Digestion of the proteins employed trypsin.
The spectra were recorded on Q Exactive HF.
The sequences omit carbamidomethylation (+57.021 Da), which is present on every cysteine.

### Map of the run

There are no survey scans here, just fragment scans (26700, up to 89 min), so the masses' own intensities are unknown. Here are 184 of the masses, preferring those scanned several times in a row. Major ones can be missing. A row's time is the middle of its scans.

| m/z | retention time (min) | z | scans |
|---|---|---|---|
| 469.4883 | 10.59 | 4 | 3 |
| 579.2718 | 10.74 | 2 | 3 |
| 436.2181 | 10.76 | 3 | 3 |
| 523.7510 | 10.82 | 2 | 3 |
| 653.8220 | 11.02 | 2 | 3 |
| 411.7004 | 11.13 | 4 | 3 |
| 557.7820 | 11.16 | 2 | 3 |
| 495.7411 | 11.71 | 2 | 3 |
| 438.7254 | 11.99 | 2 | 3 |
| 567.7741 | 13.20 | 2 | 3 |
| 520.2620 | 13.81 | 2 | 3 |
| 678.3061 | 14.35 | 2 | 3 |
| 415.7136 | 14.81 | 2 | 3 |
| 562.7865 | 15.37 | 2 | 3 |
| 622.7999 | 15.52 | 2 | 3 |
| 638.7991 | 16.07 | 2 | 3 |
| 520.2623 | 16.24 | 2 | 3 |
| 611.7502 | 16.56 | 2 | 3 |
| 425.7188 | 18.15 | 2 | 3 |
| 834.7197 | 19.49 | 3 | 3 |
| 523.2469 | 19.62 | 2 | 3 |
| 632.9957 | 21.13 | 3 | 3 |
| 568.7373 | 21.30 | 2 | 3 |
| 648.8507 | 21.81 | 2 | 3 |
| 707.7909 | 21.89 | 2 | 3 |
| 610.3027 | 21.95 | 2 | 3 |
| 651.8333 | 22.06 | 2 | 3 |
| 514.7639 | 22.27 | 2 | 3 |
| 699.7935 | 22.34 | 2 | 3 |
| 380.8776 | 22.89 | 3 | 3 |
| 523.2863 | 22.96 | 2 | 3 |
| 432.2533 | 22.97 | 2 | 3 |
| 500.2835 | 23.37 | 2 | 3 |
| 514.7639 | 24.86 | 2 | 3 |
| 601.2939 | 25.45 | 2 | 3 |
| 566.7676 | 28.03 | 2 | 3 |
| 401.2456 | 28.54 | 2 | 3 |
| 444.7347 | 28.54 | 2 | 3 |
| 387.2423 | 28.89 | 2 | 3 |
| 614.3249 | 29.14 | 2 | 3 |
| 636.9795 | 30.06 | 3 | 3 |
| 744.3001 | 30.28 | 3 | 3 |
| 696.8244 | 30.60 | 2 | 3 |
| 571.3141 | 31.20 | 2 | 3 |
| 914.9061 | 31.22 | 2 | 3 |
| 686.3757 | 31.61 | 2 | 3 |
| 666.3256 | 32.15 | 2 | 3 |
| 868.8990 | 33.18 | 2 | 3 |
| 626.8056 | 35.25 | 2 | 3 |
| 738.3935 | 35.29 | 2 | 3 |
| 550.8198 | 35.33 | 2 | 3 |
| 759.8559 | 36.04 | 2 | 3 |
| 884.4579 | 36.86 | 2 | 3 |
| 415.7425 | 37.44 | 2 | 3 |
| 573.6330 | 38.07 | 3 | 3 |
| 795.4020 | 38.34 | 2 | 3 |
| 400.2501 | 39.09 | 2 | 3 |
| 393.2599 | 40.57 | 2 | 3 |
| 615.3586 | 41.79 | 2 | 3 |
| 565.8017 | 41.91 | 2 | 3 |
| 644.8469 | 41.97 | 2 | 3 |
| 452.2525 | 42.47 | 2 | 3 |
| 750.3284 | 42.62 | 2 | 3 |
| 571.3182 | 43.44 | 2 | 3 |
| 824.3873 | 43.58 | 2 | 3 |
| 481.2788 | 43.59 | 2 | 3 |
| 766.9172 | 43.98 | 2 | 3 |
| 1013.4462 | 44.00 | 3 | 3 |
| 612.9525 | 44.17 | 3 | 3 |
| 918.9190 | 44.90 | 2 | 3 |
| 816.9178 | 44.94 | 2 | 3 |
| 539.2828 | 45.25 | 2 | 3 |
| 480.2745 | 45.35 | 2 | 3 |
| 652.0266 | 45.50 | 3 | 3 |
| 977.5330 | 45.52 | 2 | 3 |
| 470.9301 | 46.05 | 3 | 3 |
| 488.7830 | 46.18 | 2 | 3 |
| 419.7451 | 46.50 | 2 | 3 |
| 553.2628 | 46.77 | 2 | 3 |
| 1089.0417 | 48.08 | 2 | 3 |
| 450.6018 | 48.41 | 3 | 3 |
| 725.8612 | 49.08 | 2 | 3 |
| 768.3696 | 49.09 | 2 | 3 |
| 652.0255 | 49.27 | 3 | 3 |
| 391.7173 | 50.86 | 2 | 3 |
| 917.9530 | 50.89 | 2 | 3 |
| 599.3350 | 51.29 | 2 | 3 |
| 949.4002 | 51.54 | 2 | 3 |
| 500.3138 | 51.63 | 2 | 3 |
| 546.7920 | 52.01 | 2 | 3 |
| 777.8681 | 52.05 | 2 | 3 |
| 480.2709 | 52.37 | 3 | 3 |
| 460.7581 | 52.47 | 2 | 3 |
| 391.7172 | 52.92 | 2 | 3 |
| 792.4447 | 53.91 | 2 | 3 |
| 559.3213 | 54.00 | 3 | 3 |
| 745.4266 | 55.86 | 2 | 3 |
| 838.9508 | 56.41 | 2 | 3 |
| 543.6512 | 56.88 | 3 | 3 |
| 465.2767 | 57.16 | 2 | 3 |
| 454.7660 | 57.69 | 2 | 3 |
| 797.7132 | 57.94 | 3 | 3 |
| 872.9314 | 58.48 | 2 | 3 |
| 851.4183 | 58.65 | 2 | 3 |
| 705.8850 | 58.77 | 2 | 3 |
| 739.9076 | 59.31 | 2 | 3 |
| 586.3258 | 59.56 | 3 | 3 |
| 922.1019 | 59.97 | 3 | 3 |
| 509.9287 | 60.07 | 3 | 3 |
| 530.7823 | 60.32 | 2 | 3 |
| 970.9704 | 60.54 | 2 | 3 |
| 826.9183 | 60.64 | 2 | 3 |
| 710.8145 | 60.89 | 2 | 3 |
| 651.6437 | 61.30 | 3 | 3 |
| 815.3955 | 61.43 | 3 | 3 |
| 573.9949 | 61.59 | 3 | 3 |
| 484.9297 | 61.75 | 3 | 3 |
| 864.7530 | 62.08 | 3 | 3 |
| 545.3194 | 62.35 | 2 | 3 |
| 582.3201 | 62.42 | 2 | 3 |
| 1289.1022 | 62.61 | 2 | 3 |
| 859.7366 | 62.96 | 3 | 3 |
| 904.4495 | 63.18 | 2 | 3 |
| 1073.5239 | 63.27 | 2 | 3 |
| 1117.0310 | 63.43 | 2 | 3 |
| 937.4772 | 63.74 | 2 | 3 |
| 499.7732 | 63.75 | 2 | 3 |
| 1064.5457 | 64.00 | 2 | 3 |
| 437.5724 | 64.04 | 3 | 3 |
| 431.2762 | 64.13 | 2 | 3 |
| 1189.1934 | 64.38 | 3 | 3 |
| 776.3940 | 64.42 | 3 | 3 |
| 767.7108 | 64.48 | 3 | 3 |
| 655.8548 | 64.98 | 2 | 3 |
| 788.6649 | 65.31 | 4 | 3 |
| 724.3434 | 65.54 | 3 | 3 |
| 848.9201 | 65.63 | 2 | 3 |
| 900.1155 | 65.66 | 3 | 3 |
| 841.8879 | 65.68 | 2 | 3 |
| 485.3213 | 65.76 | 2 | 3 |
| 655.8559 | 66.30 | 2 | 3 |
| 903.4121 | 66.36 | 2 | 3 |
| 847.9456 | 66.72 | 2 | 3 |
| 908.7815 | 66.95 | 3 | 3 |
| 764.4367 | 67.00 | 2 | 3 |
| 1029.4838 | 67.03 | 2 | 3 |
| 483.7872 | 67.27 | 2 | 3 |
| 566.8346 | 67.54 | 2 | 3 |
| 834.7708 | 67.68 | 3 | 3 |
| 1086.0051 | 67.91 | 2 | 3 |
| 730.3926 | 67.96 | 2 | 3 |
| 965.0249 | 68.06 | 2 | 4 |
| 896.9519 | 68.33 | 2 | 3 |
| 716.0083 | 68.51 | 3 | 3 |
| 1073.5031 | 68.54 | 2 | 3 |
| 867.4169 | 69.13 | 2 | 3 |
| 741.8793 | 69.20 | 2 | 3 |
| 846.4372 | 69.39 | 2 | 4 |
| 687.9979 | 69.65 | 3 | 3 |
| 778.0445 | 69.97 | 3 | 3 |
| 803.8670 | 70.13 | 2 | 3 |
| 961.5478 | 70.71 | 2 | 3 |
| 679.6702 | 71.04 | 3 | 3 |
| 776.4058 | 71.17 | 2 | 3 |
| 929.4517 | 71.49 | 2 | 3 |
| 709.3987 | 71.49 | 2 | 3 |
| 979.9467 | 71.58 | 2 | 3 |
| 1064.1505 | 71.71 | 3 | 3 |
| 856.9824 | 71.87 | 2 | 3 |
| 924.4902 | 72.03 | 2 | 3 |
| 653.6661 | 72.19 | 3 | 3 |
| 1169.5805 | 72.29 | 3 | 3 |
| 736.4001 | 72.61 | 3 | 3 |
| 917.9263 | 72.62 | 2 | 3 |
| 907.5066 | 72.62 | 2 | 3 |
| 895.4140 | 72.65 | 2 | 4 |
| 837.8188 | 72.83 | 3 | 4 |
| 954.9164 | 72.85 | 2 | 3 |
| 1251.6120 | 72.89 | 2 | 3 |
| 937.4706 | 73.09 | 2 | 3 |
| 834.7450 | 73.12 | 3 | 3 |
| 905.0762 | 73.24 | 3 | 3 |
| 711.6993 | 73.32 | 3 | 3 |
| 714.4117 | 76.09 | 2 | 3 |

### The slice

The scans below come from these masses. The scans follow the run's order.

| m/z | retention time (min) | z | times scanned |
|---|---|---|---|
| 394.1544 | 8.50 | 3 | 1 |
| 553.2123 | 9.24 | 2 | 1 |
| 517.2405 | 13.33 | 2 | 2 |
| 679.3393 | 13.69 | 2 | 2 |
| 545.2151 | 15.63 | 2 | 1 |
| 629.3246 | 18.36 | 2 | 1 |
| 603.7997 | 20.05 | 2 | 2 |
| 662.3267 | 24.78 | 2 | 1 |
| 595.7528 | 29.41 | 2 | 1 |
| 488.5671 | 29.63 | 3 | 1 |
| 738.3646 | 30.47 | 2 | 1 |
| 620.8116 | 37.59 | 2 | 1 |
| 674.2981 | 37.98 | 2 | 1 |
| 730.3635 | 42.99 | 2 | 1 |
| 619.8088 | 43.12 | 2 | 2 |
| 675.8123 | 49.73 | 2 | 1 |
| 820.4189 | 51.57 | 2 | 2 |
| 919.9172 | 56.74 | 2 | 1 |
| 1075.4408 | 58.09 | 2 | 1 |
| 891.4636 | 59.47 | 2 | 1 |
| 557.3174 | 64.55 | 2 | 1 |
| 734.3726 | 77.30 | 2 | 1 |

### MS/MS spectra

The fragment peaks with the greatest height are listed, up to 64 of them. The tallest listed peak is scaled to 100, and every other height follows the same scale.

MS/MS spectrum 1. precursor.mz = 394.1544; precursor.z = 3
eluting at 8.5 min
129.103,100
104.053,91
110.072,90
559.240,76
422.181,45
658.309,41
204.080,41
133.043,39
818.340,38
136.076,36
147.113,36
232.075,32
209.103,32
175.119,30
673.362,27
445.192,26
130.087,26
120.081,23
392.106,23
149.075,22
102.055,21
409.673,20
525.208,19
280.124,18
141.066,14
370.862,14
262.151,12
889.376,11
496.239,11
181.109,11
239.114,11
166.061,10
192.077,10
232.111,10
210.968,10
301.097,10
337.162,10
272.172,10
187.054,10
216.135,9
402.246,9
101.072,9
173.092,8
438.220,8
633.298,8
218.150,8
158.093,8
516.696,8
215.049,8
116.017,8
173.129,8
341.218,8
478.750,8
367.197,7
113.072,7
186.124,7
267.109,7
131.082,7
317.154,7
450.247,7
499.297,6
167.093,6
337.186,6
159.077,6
Fragment assignments: y1 (175.119), y2 (262.151), y3 (422.181), y4 (559.240), y4++ (280.124), y5 (658.309), y6 (818.340), y6++ (409.673), y7 (889.376), y7++ (445.192), y8++ (525.208), y1-NH3 (158.093), y8-NH3++ (516.696), int(CA-CO) (204.080), int(CA) (232.075), int(CAC) (392.106), Imm-M (104.053), Imm-H (110.072), Imm-C(cam) (133.043)
Hits: {"MCACVHCSR": "99%"}

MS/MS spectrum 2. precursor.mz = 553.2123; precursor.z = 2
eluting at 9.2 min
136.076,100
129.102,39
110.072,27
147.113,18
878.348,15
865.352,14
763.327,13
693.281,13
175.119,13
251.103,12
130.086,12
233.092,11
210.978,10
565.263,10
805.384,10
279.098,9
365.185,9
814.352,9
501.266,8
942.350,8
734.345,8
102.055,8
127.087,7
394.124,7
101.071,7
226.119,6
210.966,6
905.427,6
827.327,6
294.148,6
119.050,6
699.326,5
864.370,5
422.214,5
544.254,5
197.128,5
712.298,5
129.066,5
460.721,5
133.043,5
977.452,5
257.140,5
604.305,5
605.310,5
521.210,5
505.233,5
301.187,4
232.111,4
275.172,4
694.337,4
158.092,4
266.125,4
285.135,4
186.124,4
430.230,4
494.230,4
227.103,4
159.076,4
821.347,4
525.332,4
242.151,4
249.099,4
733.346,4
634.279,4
Fragment assignments: y1 (147.113), y2 (294.148), y3 (365.185), y4 (494.230), y5 (565.263), y6 (712.298), y7 (827.327), y8 (942.350), b2 (279.098), b3 (394.124), y1-H2O (129.102), y1-NH3 (130.086), y3-CH4SO (301.187), y4-CH4SO (430.230), y5-CH4SO (501.266), y7-CH4SO (763.327), a2 (251.103), p-CH4SO++ (521.210), Imm-E (102.055), Imm-Y (136.076)
Hits: {"YDDM[+15.9949]AEAM[+15.9949]K": "99%"}

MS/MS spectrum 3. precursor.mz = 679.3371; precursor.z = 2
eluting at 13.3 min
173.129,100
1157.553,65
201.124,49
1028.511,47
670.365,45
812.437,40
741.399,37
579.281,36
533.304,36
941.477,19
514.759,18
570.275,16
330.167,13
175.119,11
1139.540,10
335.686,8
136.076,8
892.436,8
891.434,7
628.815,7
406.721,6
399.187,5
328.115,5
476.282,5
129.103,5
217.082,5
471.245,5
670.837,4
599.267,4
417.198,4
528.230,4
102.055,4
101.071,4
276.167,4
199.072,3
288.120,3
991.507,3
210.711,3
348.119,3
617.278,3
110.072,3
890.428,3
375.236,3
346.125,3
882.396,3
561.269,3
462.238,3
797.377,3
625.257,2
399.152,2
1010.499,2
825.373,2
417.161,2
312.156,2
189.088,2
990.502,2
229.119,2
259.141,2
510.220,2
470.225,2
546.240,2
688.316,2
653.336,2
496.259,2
Fragment assignments: y1 (175.119), y2 (276.167), y3 (375.236), y4 (476.282), y5 (533.304), y6 (670.365), y6++ (335.686), y7 (741.399), y8 (812.437), y8++ (406.721), y9 (941.477), y9++ (471.245), y10 (1028.511), y10++ (514.759), y11 (1157.553), y11++ (579.281), b2 (201.124), b3 (330.167), b4 (417.198), b5 (546.240), b6 (617.278), b7 (688.316), b8 (825.373), b9 (882.396), y2-NH3 (259.141), y6-NH3 (653.336), y9-H2O++ (462.238), y10-H2O (1010.499), y11-H2O (1139.540), y11-H2O++ (570.275), b3-H2O (312.156), b4-H2O (399.187), b5-H2O (528.230), b6-H2O (599.267), a2 (173.129), a8 (797.377), int(ES-CO) (189.088), int(ES-H2O) (199.072), int(ES) (217.082), int(SEA) (288.120), int(ESE-H2O) (328.115), int(ESE) (346.125), int(ESEA) (417.161), Imm-E (102.055), Imm-H (110.072)
Hits: {"SIESEAAHGTVTR": "99%"}

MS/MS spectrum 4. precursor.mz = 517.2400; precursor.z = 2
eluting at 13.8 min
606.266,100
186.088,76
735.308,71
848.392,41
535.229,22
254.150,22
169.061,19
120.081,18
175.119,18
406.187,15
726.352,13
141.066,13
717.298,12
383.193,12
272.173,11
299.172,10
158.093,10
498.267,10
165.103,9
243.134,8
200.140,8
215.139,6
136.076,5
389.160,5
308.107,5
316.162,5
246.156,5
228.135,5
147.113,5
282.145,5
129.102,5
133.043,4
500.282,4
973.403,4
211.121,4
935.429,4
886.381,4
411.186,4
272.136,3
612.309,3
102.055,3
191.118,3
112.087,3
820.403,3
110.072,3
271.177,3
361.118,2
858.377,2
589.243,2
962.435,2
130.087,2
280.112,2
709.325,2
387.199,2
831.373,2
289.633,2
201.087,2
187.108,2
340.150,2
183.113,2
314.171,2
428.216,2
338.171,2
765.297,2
Fragment assignments: y1 (175.119), y2 (246.156), y3 (406.187), y4 (535.229), y5 (606.266), y6 (735.308), y7 (848.392), y8 (962.435), b2 (186.088), b3 (299.172), b4 (428.216), y3-NH3 (389.160), y5-NH3 (589.243), y6-H2O (717.298), y7-NH3 (831.373), b2-NH3 (169.061), b3-NH3 (282.145), b4-NH3 (411.186), a2 (158.093), a3 (271.177), int(NL-CO) (200.140), int(EA) (201.087), int(LE-CO) (215.139), int(NL) (228.135), int(LE) (243.134), int(LEA) (314.171), int(AEC) (361.118), Imm-E (102.055), Imm-R-NH3 (112.087), Imm-C(cam) (133.043)
Hits: {"ANLEAECAR": "99%"}

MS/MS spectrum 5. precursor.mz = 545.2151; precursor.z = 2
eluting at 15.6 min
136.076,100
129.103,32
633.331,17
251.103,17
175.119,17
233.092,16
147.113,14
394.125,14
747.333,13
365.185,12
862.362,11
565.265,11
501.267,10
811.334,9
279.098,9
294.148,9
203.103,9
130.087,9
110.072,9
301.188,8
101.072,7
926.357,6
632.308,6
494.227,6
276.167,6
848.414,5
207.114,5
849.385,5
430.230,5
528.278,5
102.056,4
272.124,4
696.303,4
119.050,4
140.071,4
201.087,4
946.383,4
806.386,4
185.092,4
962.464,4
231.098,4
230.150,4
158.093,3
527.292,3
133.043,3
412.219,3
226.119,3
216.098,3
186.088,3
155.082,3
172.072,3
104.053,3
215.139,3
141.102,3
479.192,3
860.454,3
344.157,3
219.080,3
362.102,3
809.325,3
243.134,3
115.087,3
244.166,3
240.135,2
Against scan 2, the neutral mass is about 15.99 Da lighter. Shared peaks include that scan's b2, b3, y1, y2, y3, y4 and y5. Shifted by that mass: scan 2's y6 to 696.303, y7 to 811.334, y8 to 926.357.
Fragment assignments: y1 (147.113), y2 (294.148), y3 (365.185), y4 (494.227), y5 (565.265), y6 (696.303), y7 (811.334), y8 (926.357), b2 (279.098), b3 (394.125), y1-H2O (129.103), y1-NH3 (130.087), y2-CH4SO (230.150), y3-CH4SO (301.188), y4-CH4SO (430.230), y5-CH4SO (501.267), y6-CH4SO (632.308), y7-CH4SO (747.333), y8-CH4SO (862.362), a2 (251.103), int(AE) (201.087), int(AM[+15.9949]) (219.080), int(AEA) (272.124), int(DDM) (362.102), Imm-E (102.056), Imm-M (104.053), Imm-Y (136.076)
Hits: {"YDDMAEAM[+15.9949]K": "99%"}

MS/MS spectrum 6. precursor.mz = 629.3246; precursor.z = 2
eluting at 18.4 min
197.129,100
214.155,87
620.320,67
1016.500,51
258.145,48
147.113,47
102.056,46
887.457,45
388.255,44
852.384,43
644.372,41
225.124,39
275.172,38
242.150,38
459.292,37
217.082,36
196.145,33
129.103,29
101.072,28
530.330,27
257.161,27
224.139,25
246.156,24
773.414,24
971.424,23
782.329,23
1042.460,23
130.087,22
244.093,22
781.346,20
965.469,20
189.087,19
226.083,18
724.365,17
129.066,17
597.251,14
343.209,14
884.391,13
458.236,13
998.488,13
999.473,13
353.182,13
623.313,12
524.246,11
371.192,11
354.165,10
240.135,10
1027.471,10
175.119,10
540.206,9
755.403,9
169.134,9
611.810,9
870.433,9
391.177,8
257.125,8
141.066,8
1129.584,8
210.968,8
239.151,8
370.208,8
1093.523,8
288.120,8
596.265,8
Fragment assignments: y1 (147.113), y2 (275.172), y3 (388.255), y4 (459.292), y5 (530.330), y6 (644.372), y7 (773.414), y8 (887.457), y9 (1016.500), y10 (1129.584), b2 (242.150), b3 (371.192), y1-H2O (129.103), y1-NH3 (130.087), y2-H2O (257.161), y2-NH3 (258.145), y7-H2O (755.403), y8-NH3 (870.433), y9-H2O (998.488), y9-NH3 (999.473), b2-H2O (224.139), b2-NH3 (225.124), b3-H2O (353.182), b3-NH3 (354.165), b5-H2O (596.265), b5-NH3 (597.251), b7-H2O (781.346), b7-NH3 (782.329), b8-H2O (852.384), b9-H2O (965.469), b10-H2O (1093.523), a1 (101.072), a2 (214.155), p-H2O++ (620.320), int(EN-H2O) (226.083), int(EN) (244.093), int(NAA) (257.125), int(NAAL) (370.208), Imm-E (102.056)
Hits: {"QLENENAALQK": "99%"}

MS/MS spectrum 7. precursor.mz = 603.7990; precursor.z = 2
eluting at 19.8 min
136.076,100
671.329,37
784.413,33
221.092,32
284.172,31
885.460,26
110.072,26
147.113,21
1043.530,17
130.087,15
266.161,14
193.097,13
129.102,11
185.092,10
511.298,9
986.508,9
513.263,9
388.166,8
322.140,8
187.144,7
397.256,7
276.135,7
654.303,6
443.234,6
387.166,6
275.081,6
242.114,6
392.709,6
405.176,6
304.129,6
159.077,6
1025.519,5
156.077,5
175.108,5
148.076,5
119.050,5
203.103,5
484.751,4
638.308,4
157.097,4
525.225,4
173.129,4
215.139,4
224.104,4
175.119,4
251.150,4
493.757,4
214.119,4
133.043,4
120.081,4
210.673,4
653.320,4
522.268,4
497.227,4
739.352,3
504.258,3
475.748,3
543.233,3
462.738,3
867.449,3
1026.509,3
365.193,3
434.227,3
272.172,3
Fragment assignments: y1 (147.113), y2 (284.172), y3 (397.256), y4 (511.298), y5 (671.329), y6 (784.413), y6++ (392.709), y7 (885.460), y7++ (443.234), y8 (986.508), y8++ (493.757), y9 (1043.530), y9++ (522.268), b2 (221.092), b3 (322.140), y1-H2O (129.102), y1-NH3 (130.087), y2-H2O (266.161), y5-NH3 (654.303), y7-H2O (867.449), y7-H2O++ (434.227), y8-H2O++ (484.751), y9-H2O (1025.519), y9-NH3 (1026.509), y9-H2O++ (513.263), b3-H2O (304.129), b4-H2O (405.176), a2 (193.097), int(GT) (159.077), int(TT-CO) (175.108), int(TT-H2O) (185.092), int(TL-CO) (187.144), int(TT) (203.103), int(TL) (215.139), int(LH) (251.150), int(CN) (275.081), int(NLH) (365.193), int(LCN) (388.166), int(CNLH) (525.225), Imm-H (110.072), Imm-C(cam) (133.043), Imm-Y (136.076)
Hits: {"YGTTLCNLHK": "99%"}

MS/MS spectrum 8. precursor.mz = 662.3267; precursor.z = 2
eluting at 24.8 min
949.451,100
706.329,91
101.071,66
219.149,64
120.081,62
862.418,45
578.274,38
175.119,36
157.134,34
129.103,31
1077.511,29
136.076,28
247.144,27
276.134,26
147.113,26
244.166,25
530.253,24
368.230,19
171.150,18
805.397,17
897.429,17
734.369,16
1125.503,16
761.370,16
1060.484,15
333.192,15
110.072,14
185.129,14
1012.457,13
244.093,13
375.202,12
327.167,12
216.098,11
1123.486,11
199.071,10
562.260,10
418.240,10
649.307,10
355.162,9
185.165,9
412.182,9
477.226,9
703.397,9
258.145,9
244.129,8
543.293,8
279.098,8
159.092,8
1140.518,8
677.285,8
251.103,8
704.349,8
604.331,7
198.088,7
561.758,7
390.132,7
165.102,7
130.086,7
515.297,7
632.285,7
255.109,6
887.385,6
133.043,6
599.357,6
Fragment assignments: y1 (175.119), y4 (418.240), y5 (578.274), y6 (649.307), y7 (706.329), y8 (805.397), y9 (862.418), y10 (949.451), y11 (1077.511), b2 (247.144), b3 (375.202), y6-NH3 (632.285), y11-NH3 (1060.484), y11-H2O++ (530.253), a2 (219.149), int(QS-H2O) (198.088), int(QS) (216.098), int(SGV) (244.129), int(FQ) (276.134), Imm-Q (101.071), Imm-F (120.081), Imm-C(cam) (133.043)
Hits: {"VFQSGVGACGSVR": "99%"}

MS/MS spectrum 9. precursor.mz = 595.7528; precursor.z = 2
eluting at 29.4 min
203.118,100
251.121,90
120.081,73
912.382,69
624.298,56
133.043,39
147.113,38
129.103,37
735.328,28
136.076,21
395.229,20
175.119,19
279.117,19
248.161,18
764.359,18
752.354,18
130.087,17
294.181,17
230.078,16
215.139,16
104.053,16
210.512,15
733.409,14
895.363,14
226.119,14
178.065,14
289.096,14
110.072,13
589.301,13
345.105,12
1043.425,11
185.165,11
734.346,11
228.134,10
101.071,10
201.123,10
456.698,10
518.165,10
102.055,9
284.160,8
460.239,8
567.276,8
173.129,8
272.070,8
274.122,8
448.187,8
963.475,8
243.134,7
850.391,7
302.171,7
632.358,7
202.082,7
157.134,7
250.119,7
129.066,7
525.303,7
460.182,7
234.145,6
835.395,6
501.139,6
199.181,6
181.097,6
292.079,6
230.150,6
Fragment assignments: y1 (147.113), y2 (248.161), y3 (395.229), y5 (567.276), y6 (624.298), y7 (752.354), y8 (912.382), y8++ (456.698), y9 (1043.425), b2 (279.117), y1-H2O (129.103), y1-NH3 (130.087), y2-H2O (230.150), y7-H2O (734.346), y7-NH3 (735.328), y8-NH3 (895.363), y8-NH3++ (448.187), a2 (251.121), int(GGD) (230.078), int(CQ) (289.096), int(MC) (292.079), Imm-Q (101.071), Imm-M (104.053), Imm-F (120.081), Imm-C(cam) (133.043)
Hits: {"FMCQGGDFTK": "99%"}

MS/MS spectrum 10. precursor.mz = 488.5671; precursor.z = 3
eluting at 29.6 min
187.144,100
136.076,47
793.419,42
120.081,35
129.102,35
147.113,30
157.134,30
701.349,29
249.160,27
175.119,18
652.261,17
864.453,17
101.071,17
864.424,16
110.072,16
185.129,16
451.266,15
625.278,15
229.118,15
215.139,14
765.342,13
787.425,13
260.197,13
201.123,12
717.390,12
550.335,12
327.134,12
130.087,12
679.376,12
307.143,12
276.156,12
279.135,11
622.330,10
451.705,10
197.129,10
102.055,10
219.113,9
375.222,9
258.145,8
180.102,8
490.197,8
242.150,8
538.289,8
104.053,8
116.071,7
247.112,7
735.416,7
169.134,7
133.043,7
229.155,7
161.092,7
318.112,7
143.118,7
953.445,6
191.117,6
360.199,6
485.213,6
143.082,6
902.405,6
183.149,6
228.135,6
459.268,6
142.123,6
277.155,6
Fragment assignments: y1 (147.113), y2 (307.143), y5 (652.261), y6 (765.342), y7 (902.405), y7++ (451.705), y10++ (625.278), b2 (215.139), y1-H2O (129.102), y1-NH3 (130.087), b2-H2O (197.129), a2 (187.144), int(FAEH) (485.213), Imm-E (102.055), Imm-H (110.072), Imm-F (120.081), Imm-C(cam) (133.043)
Hits: {"TIFAEHISEECK": "99%"}

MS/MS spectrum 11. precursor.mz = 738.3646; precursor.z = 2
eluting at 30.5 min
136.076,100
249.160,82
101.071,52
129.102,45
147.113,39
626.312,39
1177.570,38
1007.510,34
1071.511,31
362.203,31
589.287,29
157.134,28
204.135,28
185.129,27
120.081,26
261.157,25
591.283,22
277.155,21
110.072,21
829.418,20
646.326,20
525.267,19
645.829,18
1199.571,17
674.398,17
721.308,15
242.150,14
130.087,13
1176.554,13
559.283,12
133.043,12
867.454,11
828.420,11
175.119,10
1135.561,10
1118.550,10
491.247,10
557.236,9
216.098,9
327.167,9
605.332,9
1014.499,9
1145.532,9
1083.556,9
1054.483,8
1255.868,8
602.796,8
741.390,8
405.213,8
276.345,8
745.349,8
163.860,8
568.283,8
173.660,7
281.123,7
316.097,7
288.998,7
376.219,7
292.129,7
Fragment assignments: y1 (147.113), y2 (261.157), y3 (362.203), y4 (525.267), y5 (626.312), y7 (867.454), y8 (1014.499), y9 (1071.511), y10 (1199.571), b2 (277.155), b3 (405.213), y1-H2O (129.102), y1-NH3 (130.087), y9-CH4SO (1007.510), y9-NH3 (1054.483), y10-H2O++ (591.283), a2 (249.160), int(TN) (216.098), int(LQ) (242.150), Imm-Q (101.071), Imm-Y (136.076)
Hits: {"YLQGM[+15.9949]QLTYTNK": "99%"}

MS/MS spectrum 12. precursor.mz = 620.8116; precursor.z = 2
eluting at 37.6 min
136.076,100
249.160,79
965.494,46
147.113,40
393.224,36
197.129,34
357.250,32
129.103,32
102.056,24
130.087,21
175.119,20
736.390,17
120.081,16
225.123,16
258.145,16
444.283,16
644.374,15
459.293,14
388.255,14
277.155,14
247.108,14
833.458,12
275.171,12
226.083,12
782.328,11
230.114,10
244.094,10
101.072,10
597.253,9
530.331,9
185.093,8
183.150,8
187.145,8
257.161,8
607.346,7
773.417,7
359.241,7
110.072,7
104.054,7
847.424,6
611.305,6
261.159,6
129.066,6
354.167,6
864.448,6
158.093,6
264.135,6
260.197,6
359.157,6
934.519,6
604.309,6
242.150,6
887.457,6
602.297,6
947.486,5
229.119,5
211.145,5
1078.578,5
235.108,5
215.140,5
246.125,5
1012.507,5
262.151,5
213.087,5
Relative to scan 6, this peptide measures about 17.03 Da lighter. The peaks in common include scan 6's y1, y2, y3, y4, y5, y6, y7 and y8. Shifted by that mass: scan 6's b2 to 225.123, b3 to 354.167.
Fragment assignments: y1 (147.113), y2 (275.171), y3 (388.255), y4 (459.293), y5 (530.331), y6 (644.374), y7 (773.417), y8 (887.457), b2 (225.123), b3 (354.167), b5 (597.253), b7 (782.328), y1-H2O (129.103), y1-NH3 (130.087), y2-H2O (257.161), y2-NH3 (258.145), a2 (197.129), Imm-Q (101.072), Imm-E (102.056)
Hits: {"[-17.0265]-QLENENAALQK": "99%"}

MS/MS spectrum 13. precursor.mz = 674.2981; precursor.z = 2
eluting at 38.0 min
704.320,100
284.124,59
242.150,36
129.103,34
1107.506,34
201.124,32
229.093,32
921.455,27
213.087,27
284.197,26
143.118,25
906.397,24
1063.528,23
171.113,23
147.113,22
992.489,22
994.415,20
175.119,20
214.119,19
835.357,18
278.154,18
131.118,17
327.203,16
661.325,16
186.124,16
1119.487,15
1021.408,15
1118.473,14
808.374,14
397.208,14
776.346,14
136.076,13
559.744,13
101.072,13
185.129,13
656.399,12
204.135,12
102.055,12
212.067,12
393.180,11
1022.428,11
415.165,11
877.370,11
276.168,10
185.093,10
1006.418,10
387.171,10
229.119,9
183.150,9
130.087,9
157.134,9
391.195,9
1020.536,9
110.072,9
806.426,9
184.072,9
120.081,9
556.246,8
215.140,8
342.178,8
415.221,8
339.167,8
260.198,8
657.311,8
Fragment assignments: y1 (175.119), y3 (391.195), y6 (704.320), y7 (835.357), y8 (906.397), y9 (1021.408), y10 (1118.473), y10++ (559.744), b2 (229.119), a2 (201.124), int(PDA) (284.124), int(LPDA) (397.208), int(PDAM) (415.165), Imm-E (102.055)
Hits: {"DLPDAMPTDSER as its M+1 isotope": "99%"}

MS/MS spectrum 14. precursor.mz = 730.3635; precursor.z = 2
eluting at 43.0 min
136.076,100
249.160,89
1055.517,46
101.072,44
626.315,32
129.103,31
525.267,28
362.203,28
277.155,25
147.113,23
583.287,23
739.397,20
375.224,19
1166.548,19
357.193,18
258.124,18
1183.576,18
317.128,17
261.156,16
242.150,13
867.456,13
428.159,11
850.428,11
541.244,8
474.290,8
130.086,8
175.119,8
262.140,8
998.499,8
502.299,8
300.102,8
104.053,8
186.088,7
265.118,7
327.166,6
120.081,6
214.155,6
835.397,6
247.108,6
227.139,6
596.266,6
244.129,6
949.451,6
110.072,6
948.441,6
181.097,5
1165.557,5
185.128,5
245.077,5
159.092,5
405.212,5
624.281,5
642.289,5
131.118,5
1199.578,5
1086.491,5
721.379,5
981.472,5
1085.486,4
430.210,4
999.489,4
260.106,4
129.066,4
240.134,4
Relative to scan 11, the neutral mass is about 16.00 Da lighter. Shared peaks include that scan's b2, b3, y1, y2, y3, y4, y5 and y7. Moved by the same mass: that scan's y8 to 998.499, y9 to 1055.517, y10 to 1183.576.
Fragment assignments: y1 (147.113), y2 (261.156), y3 (362.203), y4 (525.267), y5 (626.315), y6 (739.397), y7 (867.456), y8 (998.499), y9 (1055.517), y10 (1183.576), b2 (277.155), b3 (405.212), b10 (1199.578), y1-H2O (129.103), y1-NH3 (130.086), y2-NH3 (244.129), y7-NH3 (850.428), y8-NH3 (981.472), y10-H2O (1165.557), y10-NH3 (1166.548), y10-H2O++ (583.287), a2 (249.160), int(QG) (186.088), int(LQ-CO) (214.155), int(LQ) (242.150), int(TY-H2O) (247.108), int(MQ) (260.106), int(TY) (265.118), int(QGM) (317.128), int(LQGM) (430.210), Imm-Q (101.072), Imm-M (104.053), Imm-Y (136.076)
Hits: {"YLQGMQLTYTNK": "99%"}

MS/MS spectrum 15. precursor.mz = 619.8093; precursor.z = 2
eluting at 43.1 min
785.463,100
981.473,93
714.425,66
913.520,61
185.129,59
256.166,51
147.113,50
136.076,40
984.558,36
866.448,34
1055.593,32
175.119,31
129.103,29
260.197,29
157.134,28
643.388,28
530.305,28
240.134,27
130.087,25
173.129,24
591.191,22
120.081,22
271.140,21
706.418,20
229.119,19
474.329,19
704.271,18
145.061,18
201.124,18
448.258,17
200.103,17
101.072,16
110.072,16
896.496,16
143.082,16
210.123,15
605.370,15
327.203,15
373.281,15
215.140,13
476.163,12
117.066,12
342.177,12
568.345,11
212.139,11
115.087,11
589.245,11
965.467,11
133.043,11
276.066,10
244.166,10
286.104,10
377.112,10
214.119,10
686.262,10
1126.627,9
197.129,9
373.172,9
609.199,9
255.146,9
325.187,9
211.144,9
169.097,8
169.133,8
Fragment assignments: y1 (147.113), y2 (260.197), y3 (373.281), y4 (474.329), y5 (605.370), y6 (706.418), y7 (866.448), y8 (981.473), b2 (145.061), b4 (373.172), y1-H2O (129.103), y1-NH3 (130.087), b3-H2O (240.134), a2 (117.066), int(DCT) (377.112), Imm-C(cam) (133.043)
Hits: {"GSIDCTMTIIK": "99%"}

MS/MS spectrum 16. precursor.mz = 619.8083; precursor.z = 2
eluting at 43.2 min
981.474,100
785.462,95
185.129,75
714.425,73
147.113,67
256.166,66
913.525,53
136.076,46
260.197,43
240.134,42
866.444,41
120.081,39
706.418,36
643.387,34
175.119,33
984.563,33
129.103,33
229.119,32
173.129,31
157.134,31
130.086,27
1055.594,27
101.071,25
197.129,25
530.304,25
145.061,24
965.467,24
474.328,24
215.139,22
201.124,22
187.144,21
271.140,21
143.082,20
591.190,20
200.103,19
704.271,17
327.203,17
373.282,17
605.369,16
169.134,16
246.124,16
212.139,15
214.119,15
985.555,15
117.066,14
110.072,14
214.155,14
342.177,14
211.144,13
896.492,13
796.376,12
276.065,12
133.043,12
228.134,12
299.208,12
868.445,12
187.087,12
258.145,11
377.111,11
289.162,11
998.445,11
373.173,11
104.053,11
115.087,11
Same precursor as scan 15 and at about the same time. The peaks in common include scan 15's y1, y2, y3, y4, y5, y6, y7 and y8.
Fragment assignments: y1 (147.113), y2 (260.197), y3 (373.282), y4 (474.328), y5 (605.369), y6 (706.418), y7 (866.444), y8 (981.474), b2 (145.061), b3 (258.145), b4 (373.173), y1-H2O (129.103), y1-NH3 (130.086), b3-H2O (240.134), a2 (117.066), int(DCT) (377.111), Imm-M (104.053), Imm-C(cam) (133.043)
Hits: {"GSIDCTMTIIK": "99%"}

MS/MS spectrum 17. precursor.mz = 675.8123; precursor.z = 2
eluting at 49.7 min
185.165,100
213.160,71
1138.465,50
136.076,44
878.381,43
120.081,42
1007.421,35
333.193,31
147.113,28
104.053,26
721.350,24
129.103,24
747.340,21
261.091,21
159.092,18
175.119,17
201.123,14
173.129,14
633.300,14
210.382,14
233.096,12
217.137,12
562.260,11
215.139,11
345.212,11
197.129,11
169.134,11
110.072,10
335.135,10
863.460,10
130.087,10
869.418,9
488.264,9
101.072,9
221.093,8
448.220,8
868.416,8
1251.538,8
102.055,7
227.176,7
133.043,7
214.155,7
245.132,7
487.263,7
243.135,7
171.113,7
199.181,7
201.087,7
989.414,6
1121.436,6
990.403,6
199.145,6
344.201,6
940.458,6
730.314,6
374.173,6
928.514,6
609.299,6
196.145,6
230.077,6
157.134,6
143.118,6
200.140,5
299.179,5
Fragment assignments: y1 (147.113), y2 (333.193), y3 (448.220), y4 (562.260), y5 (633.300), y6 (747.340), y6++ (374.173), y7 (878.381), y8 (1007.421), y9 (1138.465), y10 (1251.538), b2 (213.160), b3 (344.201), y1-H2O (129.103), y1-NH3 (130.087), y6-NH3 (730.314), y8-H2O (989.414), y8-NH3 (990.403), y9-NH3 (1121.436), a2 (185.165), int(LM-CO) (217.137), int(ND) (230.077), int(ME-CO) (233.096), int(LM) (245.132), int(ME) (261.091), Imm-E (102.055), Imm-M (104.053), Imm-W (159.092)
Hits: {"VLMEMNANDWK": "99%"}

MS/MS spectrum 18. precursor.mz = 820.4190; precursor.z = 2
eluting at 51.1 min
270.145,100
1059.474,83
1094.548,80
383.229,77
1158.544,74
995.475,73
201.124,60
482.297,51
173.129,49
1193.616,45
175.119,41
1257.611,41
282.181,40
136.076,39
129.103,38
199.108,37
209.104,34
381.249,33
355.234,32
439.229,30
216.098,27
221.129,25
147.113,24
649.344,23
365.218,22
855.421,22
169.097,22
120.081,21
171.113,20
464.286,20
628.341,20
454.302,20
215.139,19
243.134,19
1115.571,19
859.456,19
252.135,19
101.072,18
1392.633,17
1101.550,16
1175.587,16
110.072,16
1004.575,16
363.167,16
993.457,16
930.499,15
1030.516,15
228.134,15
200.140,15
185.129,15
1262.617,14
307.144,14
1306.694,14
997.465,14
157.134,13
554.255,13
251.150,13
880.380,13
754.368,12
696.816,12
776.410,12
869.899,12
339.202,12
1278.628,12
Fragment assignments: y1 (175.119), y3 (439.229), y4 (554.255), y6 (754.368), y7 (855.421), y9 (1059.474), y10 (1158.544), y11 (1257.611), b2 (199.108), b3 (270.145), b4 (383.229), b5 (482.297), y9-CH4SO (995.475), y10-CH4SO (1094.548), y11-CH4SO (1193.616), y12-CH4SO (1306.694), b3-H2O (252.135), b4-H2O (365.218), b5-H2O (464.286), a2 (171.113), a4 (355.234), a5 (454.302), int(PAL) (282.181), int(PALV) (381.249), Imm-Y (136.076)
Hits: {"TPALVVGM[+15.9949]TSLDTYR": "99%"}

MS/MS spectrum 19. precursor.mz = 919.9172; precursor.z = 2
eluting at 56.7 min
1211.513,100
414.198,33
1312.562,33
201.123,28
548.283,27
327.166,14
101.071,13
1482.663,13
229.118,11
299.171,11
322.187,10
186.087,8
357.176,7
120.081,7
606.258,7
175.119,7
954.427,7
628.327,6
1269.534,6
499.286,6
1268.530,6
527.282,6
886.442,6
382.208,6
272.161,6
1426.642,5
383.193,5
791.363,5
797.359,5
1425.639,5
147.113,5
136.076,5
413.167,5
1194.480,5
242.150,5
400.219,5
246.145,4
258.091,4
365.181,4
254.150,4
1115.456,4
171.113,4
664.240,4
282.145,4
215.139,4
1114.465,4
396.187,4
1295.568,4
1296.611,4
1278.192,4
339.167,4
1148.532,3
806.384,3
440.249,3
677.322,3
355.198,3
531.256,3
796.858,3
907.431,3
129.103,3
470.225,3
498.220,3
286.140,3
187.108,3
Fragment assignments: y1 (175.119), y2 (322.187), y4 (548.283), y5 (677.322), y6 (791.363), y7 (954.427), y8 (1114.465), y9 (1211.513), y9++ (606.258), y10 (1312.562), y11 (1425.639), y12 (1482.663), b2 (229.118), b3 (357.176), b4 (414.198), b5 (527.282), b6 (628.327), y4-NH3 (531.256), y9-NH3 (1194.480), y13-H2O++ (796.858), y13-NH3++ (797.359), b3-H2O (339.167), b4-H2O (396.187), a2 (201.123), a5 (499.286), int(GL) (171.113), int(QG) (186.087), int(LT) (215.139), int(IQ) (242.150), int(GLT-H2O) (254.150), int(PC) (258.091), int(GLT) (272.161), int(IQG) (299.171), int(QGLT) (400.219), int(PCYNE) (664.240), Imm-Q (101.071), Imm-F (120.081), Imm-Y (136.076), y11 isotope (1426.642)
Hits: {"DIQGLTPCYNEPEFR": "99%"}

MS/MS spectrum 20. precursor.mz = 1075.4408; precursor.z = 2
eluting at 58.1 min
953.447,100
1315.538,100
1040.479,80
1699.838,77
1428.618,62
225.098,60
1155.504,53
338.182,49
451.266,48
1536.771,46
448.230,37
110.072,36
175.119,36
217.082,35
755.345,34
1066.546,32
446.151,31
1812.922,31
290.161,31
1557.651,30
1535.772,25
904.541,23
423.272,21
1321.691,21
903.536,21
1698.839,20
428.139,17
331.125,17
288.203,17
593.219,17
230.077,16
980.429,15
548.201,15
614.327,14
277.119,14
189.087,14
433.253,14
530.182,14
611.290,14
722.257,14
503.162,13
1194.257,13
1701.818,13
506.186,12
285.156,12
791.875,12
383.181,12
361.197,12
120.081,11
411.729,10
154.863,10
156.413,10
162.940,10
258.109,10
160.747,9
Fragment assignments: y1 (175.119), y2 (361.197), y3 (448.230), y4 (611.290), y6 (755.345), y8 (953.447), y9 (1040.479), y10 (1155.504), y11 (1315.538), y12 (1428.618), y13 (1557.651), b2 (217.082), b3 (331.125), b4 (446.151), b5 (593.219), b6 (722.257), b4-H2O (428.139), a2 (189.087), int(ND) (230.077), int(FE) (277.119), int(ENDF) (506.186), Imm-F (120.081)
Hits: {"SENDFELCDSPTGSYSWR": "99%"}

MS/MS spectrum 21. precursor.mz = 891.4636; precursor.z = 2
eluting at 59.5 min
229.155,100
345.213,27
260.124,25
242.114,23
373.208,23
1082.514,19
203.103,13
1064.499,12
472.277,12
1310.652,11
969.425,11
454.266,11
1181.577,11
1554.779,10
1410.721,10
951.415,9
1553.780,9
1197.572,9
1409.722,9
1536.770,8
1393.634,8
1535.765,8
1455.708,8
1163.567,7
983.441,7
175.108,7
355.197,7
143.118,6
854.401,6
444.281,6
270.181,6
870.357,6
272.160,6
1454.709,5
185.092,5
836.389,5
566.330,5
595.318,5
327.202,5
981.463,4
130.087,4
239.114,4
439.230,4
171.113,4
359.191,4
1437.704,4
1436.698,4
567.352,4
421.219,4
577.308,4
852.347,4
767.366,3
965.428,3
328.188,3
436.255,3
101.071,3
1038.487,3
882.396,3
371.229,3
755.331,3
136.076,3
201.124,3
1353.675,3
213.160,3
Fragment assignments: y2 (229.155), y5 (566.330), y12 (1197.572), y13 (1310.652), y14 (1409.722), b2 (203.103), b3 (260.124), b4 (373.208), b5 (472.277), b14 (1353.675), b15 (1454.709), b16 (1553.780), b2-H2O (185.092), b3-H2O (242.114), b4-H2O (355.197), b5-H2O (454.266), b6-H2O (567.352), b15-H2O (1436.698), b16-H2O (1535.765), a2 (175.108), a4 (345.213), a5 (444.281), int(GI-CO) (143.118), int(GI) (171.113), int(VT) (201.124), int(IV) (213.160), int(TH) (239.114), int(GIV) (270.181), int(TGI) (272.160), int(VLD) (328.188), int(TGIV) (371.229), int(VTHT) (439.230), y14 isotope (1410.721), b15-H2O isotope (1437.704), b15 isotope (1455.708), b16-H2O isotope (1536.770), b16 isotope (1554.779)
Hits: {"TTGIVLDSGDGVTHTVPI": "99%"}

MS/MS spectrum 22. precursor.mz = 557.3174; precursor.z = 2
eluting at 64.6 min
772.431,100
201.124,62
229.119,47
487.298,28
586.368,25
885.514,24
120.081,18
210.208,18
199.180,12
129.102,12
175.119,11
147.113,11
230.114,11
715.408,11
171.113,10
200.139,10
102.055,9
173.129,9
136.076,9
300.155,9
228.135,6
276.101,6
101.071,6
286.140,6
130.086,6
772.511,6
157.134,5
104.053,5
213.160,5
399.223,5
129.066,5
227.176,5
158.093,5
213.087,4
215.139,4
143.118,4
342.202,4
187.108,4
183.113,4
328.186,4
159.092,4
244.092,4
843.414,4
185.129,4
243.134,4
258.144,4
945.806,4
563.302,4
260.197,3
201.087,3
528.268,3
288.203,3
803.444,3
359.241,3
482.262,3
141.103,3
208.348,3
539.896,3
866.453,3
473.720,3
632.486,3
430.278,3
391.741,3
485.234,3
Fragment assignments: y1 (175.119), y2 (288.203), y3 (359.241), y4 (430.278), y5 (487.298), y6 (586.368), y7 (715.408), y8 (772.431), y9 (885.514), b2 (229.119), b3 (342.202), b4 (399.223), b5 (528.268), y1-NH3 (158.093), a2 (201.124), int(GA-CO) (101.071), int(GA) (129.066), int(IG-CO) (143.118), int(AI-CO) (157.134), int(IG) (171.113), int(AI) (185.129), int(LI-CO) (199.180), int(LI) (227.176), int(VGA) (228.135), int(GEV) (286.140), int(IGE) (300.155), Imm-E (102.055)
Hits: {"DLIGEVGAAIR": "99%"}

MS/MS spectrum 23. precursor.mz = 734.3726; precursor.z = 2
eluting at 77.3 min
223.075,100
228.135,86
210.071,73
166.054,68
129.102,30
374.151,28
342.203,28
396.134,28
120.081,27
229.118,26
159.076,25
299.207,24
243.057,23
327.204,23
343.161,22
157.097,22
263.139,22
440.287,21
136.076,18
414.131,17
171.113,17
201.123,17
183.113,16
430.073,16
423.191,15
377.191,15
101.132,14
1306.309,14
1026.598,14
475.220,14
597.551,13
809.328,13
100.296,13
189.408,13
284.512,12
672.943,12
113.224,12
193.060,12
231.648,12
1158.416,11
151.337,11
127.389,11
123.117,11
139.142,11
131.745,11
Fragment assignments: y1 (166.054), y2 (223.075), y4 (423.191), b2 (171.113), b3 (228.135), b4 (327.204), b5 (440.287), y2-CH4SO (159.076), a4 (299.207), Imm-Y (136.076)
Hits: {"AVGVIAEYLESLGM[+15.9949]": "85%"}

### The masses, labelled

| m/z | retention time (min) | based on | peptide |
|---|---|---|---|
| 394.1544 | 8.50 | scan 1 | MCACVHCSR |
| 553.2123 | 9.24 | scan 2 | YDDM[+15.9949]AEAM[+15.9949]K |
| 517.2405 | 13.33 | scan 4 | ANLEAECAR |
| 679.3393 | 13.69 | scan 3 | SIESEAAHGTVTR |
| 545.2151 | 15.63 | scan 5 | YDDMAEAM[+15.9949]K |
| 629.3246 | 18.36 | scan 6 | QLENENAALQK |
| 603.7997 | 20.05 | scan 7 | YGTTLCNLHK |
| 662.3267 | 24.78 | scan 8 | VFQSGVGACGSVR |
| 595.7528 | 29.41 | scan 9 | FMCQGGDFTK |
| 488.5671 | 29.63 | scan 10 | TIFAEHISEECK |
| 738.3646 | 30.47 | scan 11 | YLQGM[+15.9949]QLTYTNK |
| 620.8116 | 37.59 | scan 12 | [-17.0265]-QLENENAALQK |
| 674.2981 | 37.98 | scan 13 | DLPDAMPTDSER as its M+1 isotope |
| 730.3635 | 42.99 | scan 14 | YLQGMQLTYTNK |
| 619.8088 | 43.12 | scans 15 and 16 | GSIDCTMTIIK |
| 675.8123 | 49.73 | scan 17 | VLMEMNANDWK |
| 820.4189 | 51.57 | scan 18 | TPALVVGM[+15.9949]TSLDTYR |
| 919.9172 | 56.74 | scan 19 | DIQGLTPCYNEPEFR |
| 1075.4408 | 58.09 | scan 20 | SENDFELCDSPTGSYSWR |
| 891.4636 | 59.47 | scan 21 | TTGIVLDSGDGVTHTVPI |
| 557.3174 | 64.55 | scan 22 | DLIGEVGAAIR |
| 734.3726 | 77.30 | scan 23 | AVGVIAEYLESLGM[+15.9949] |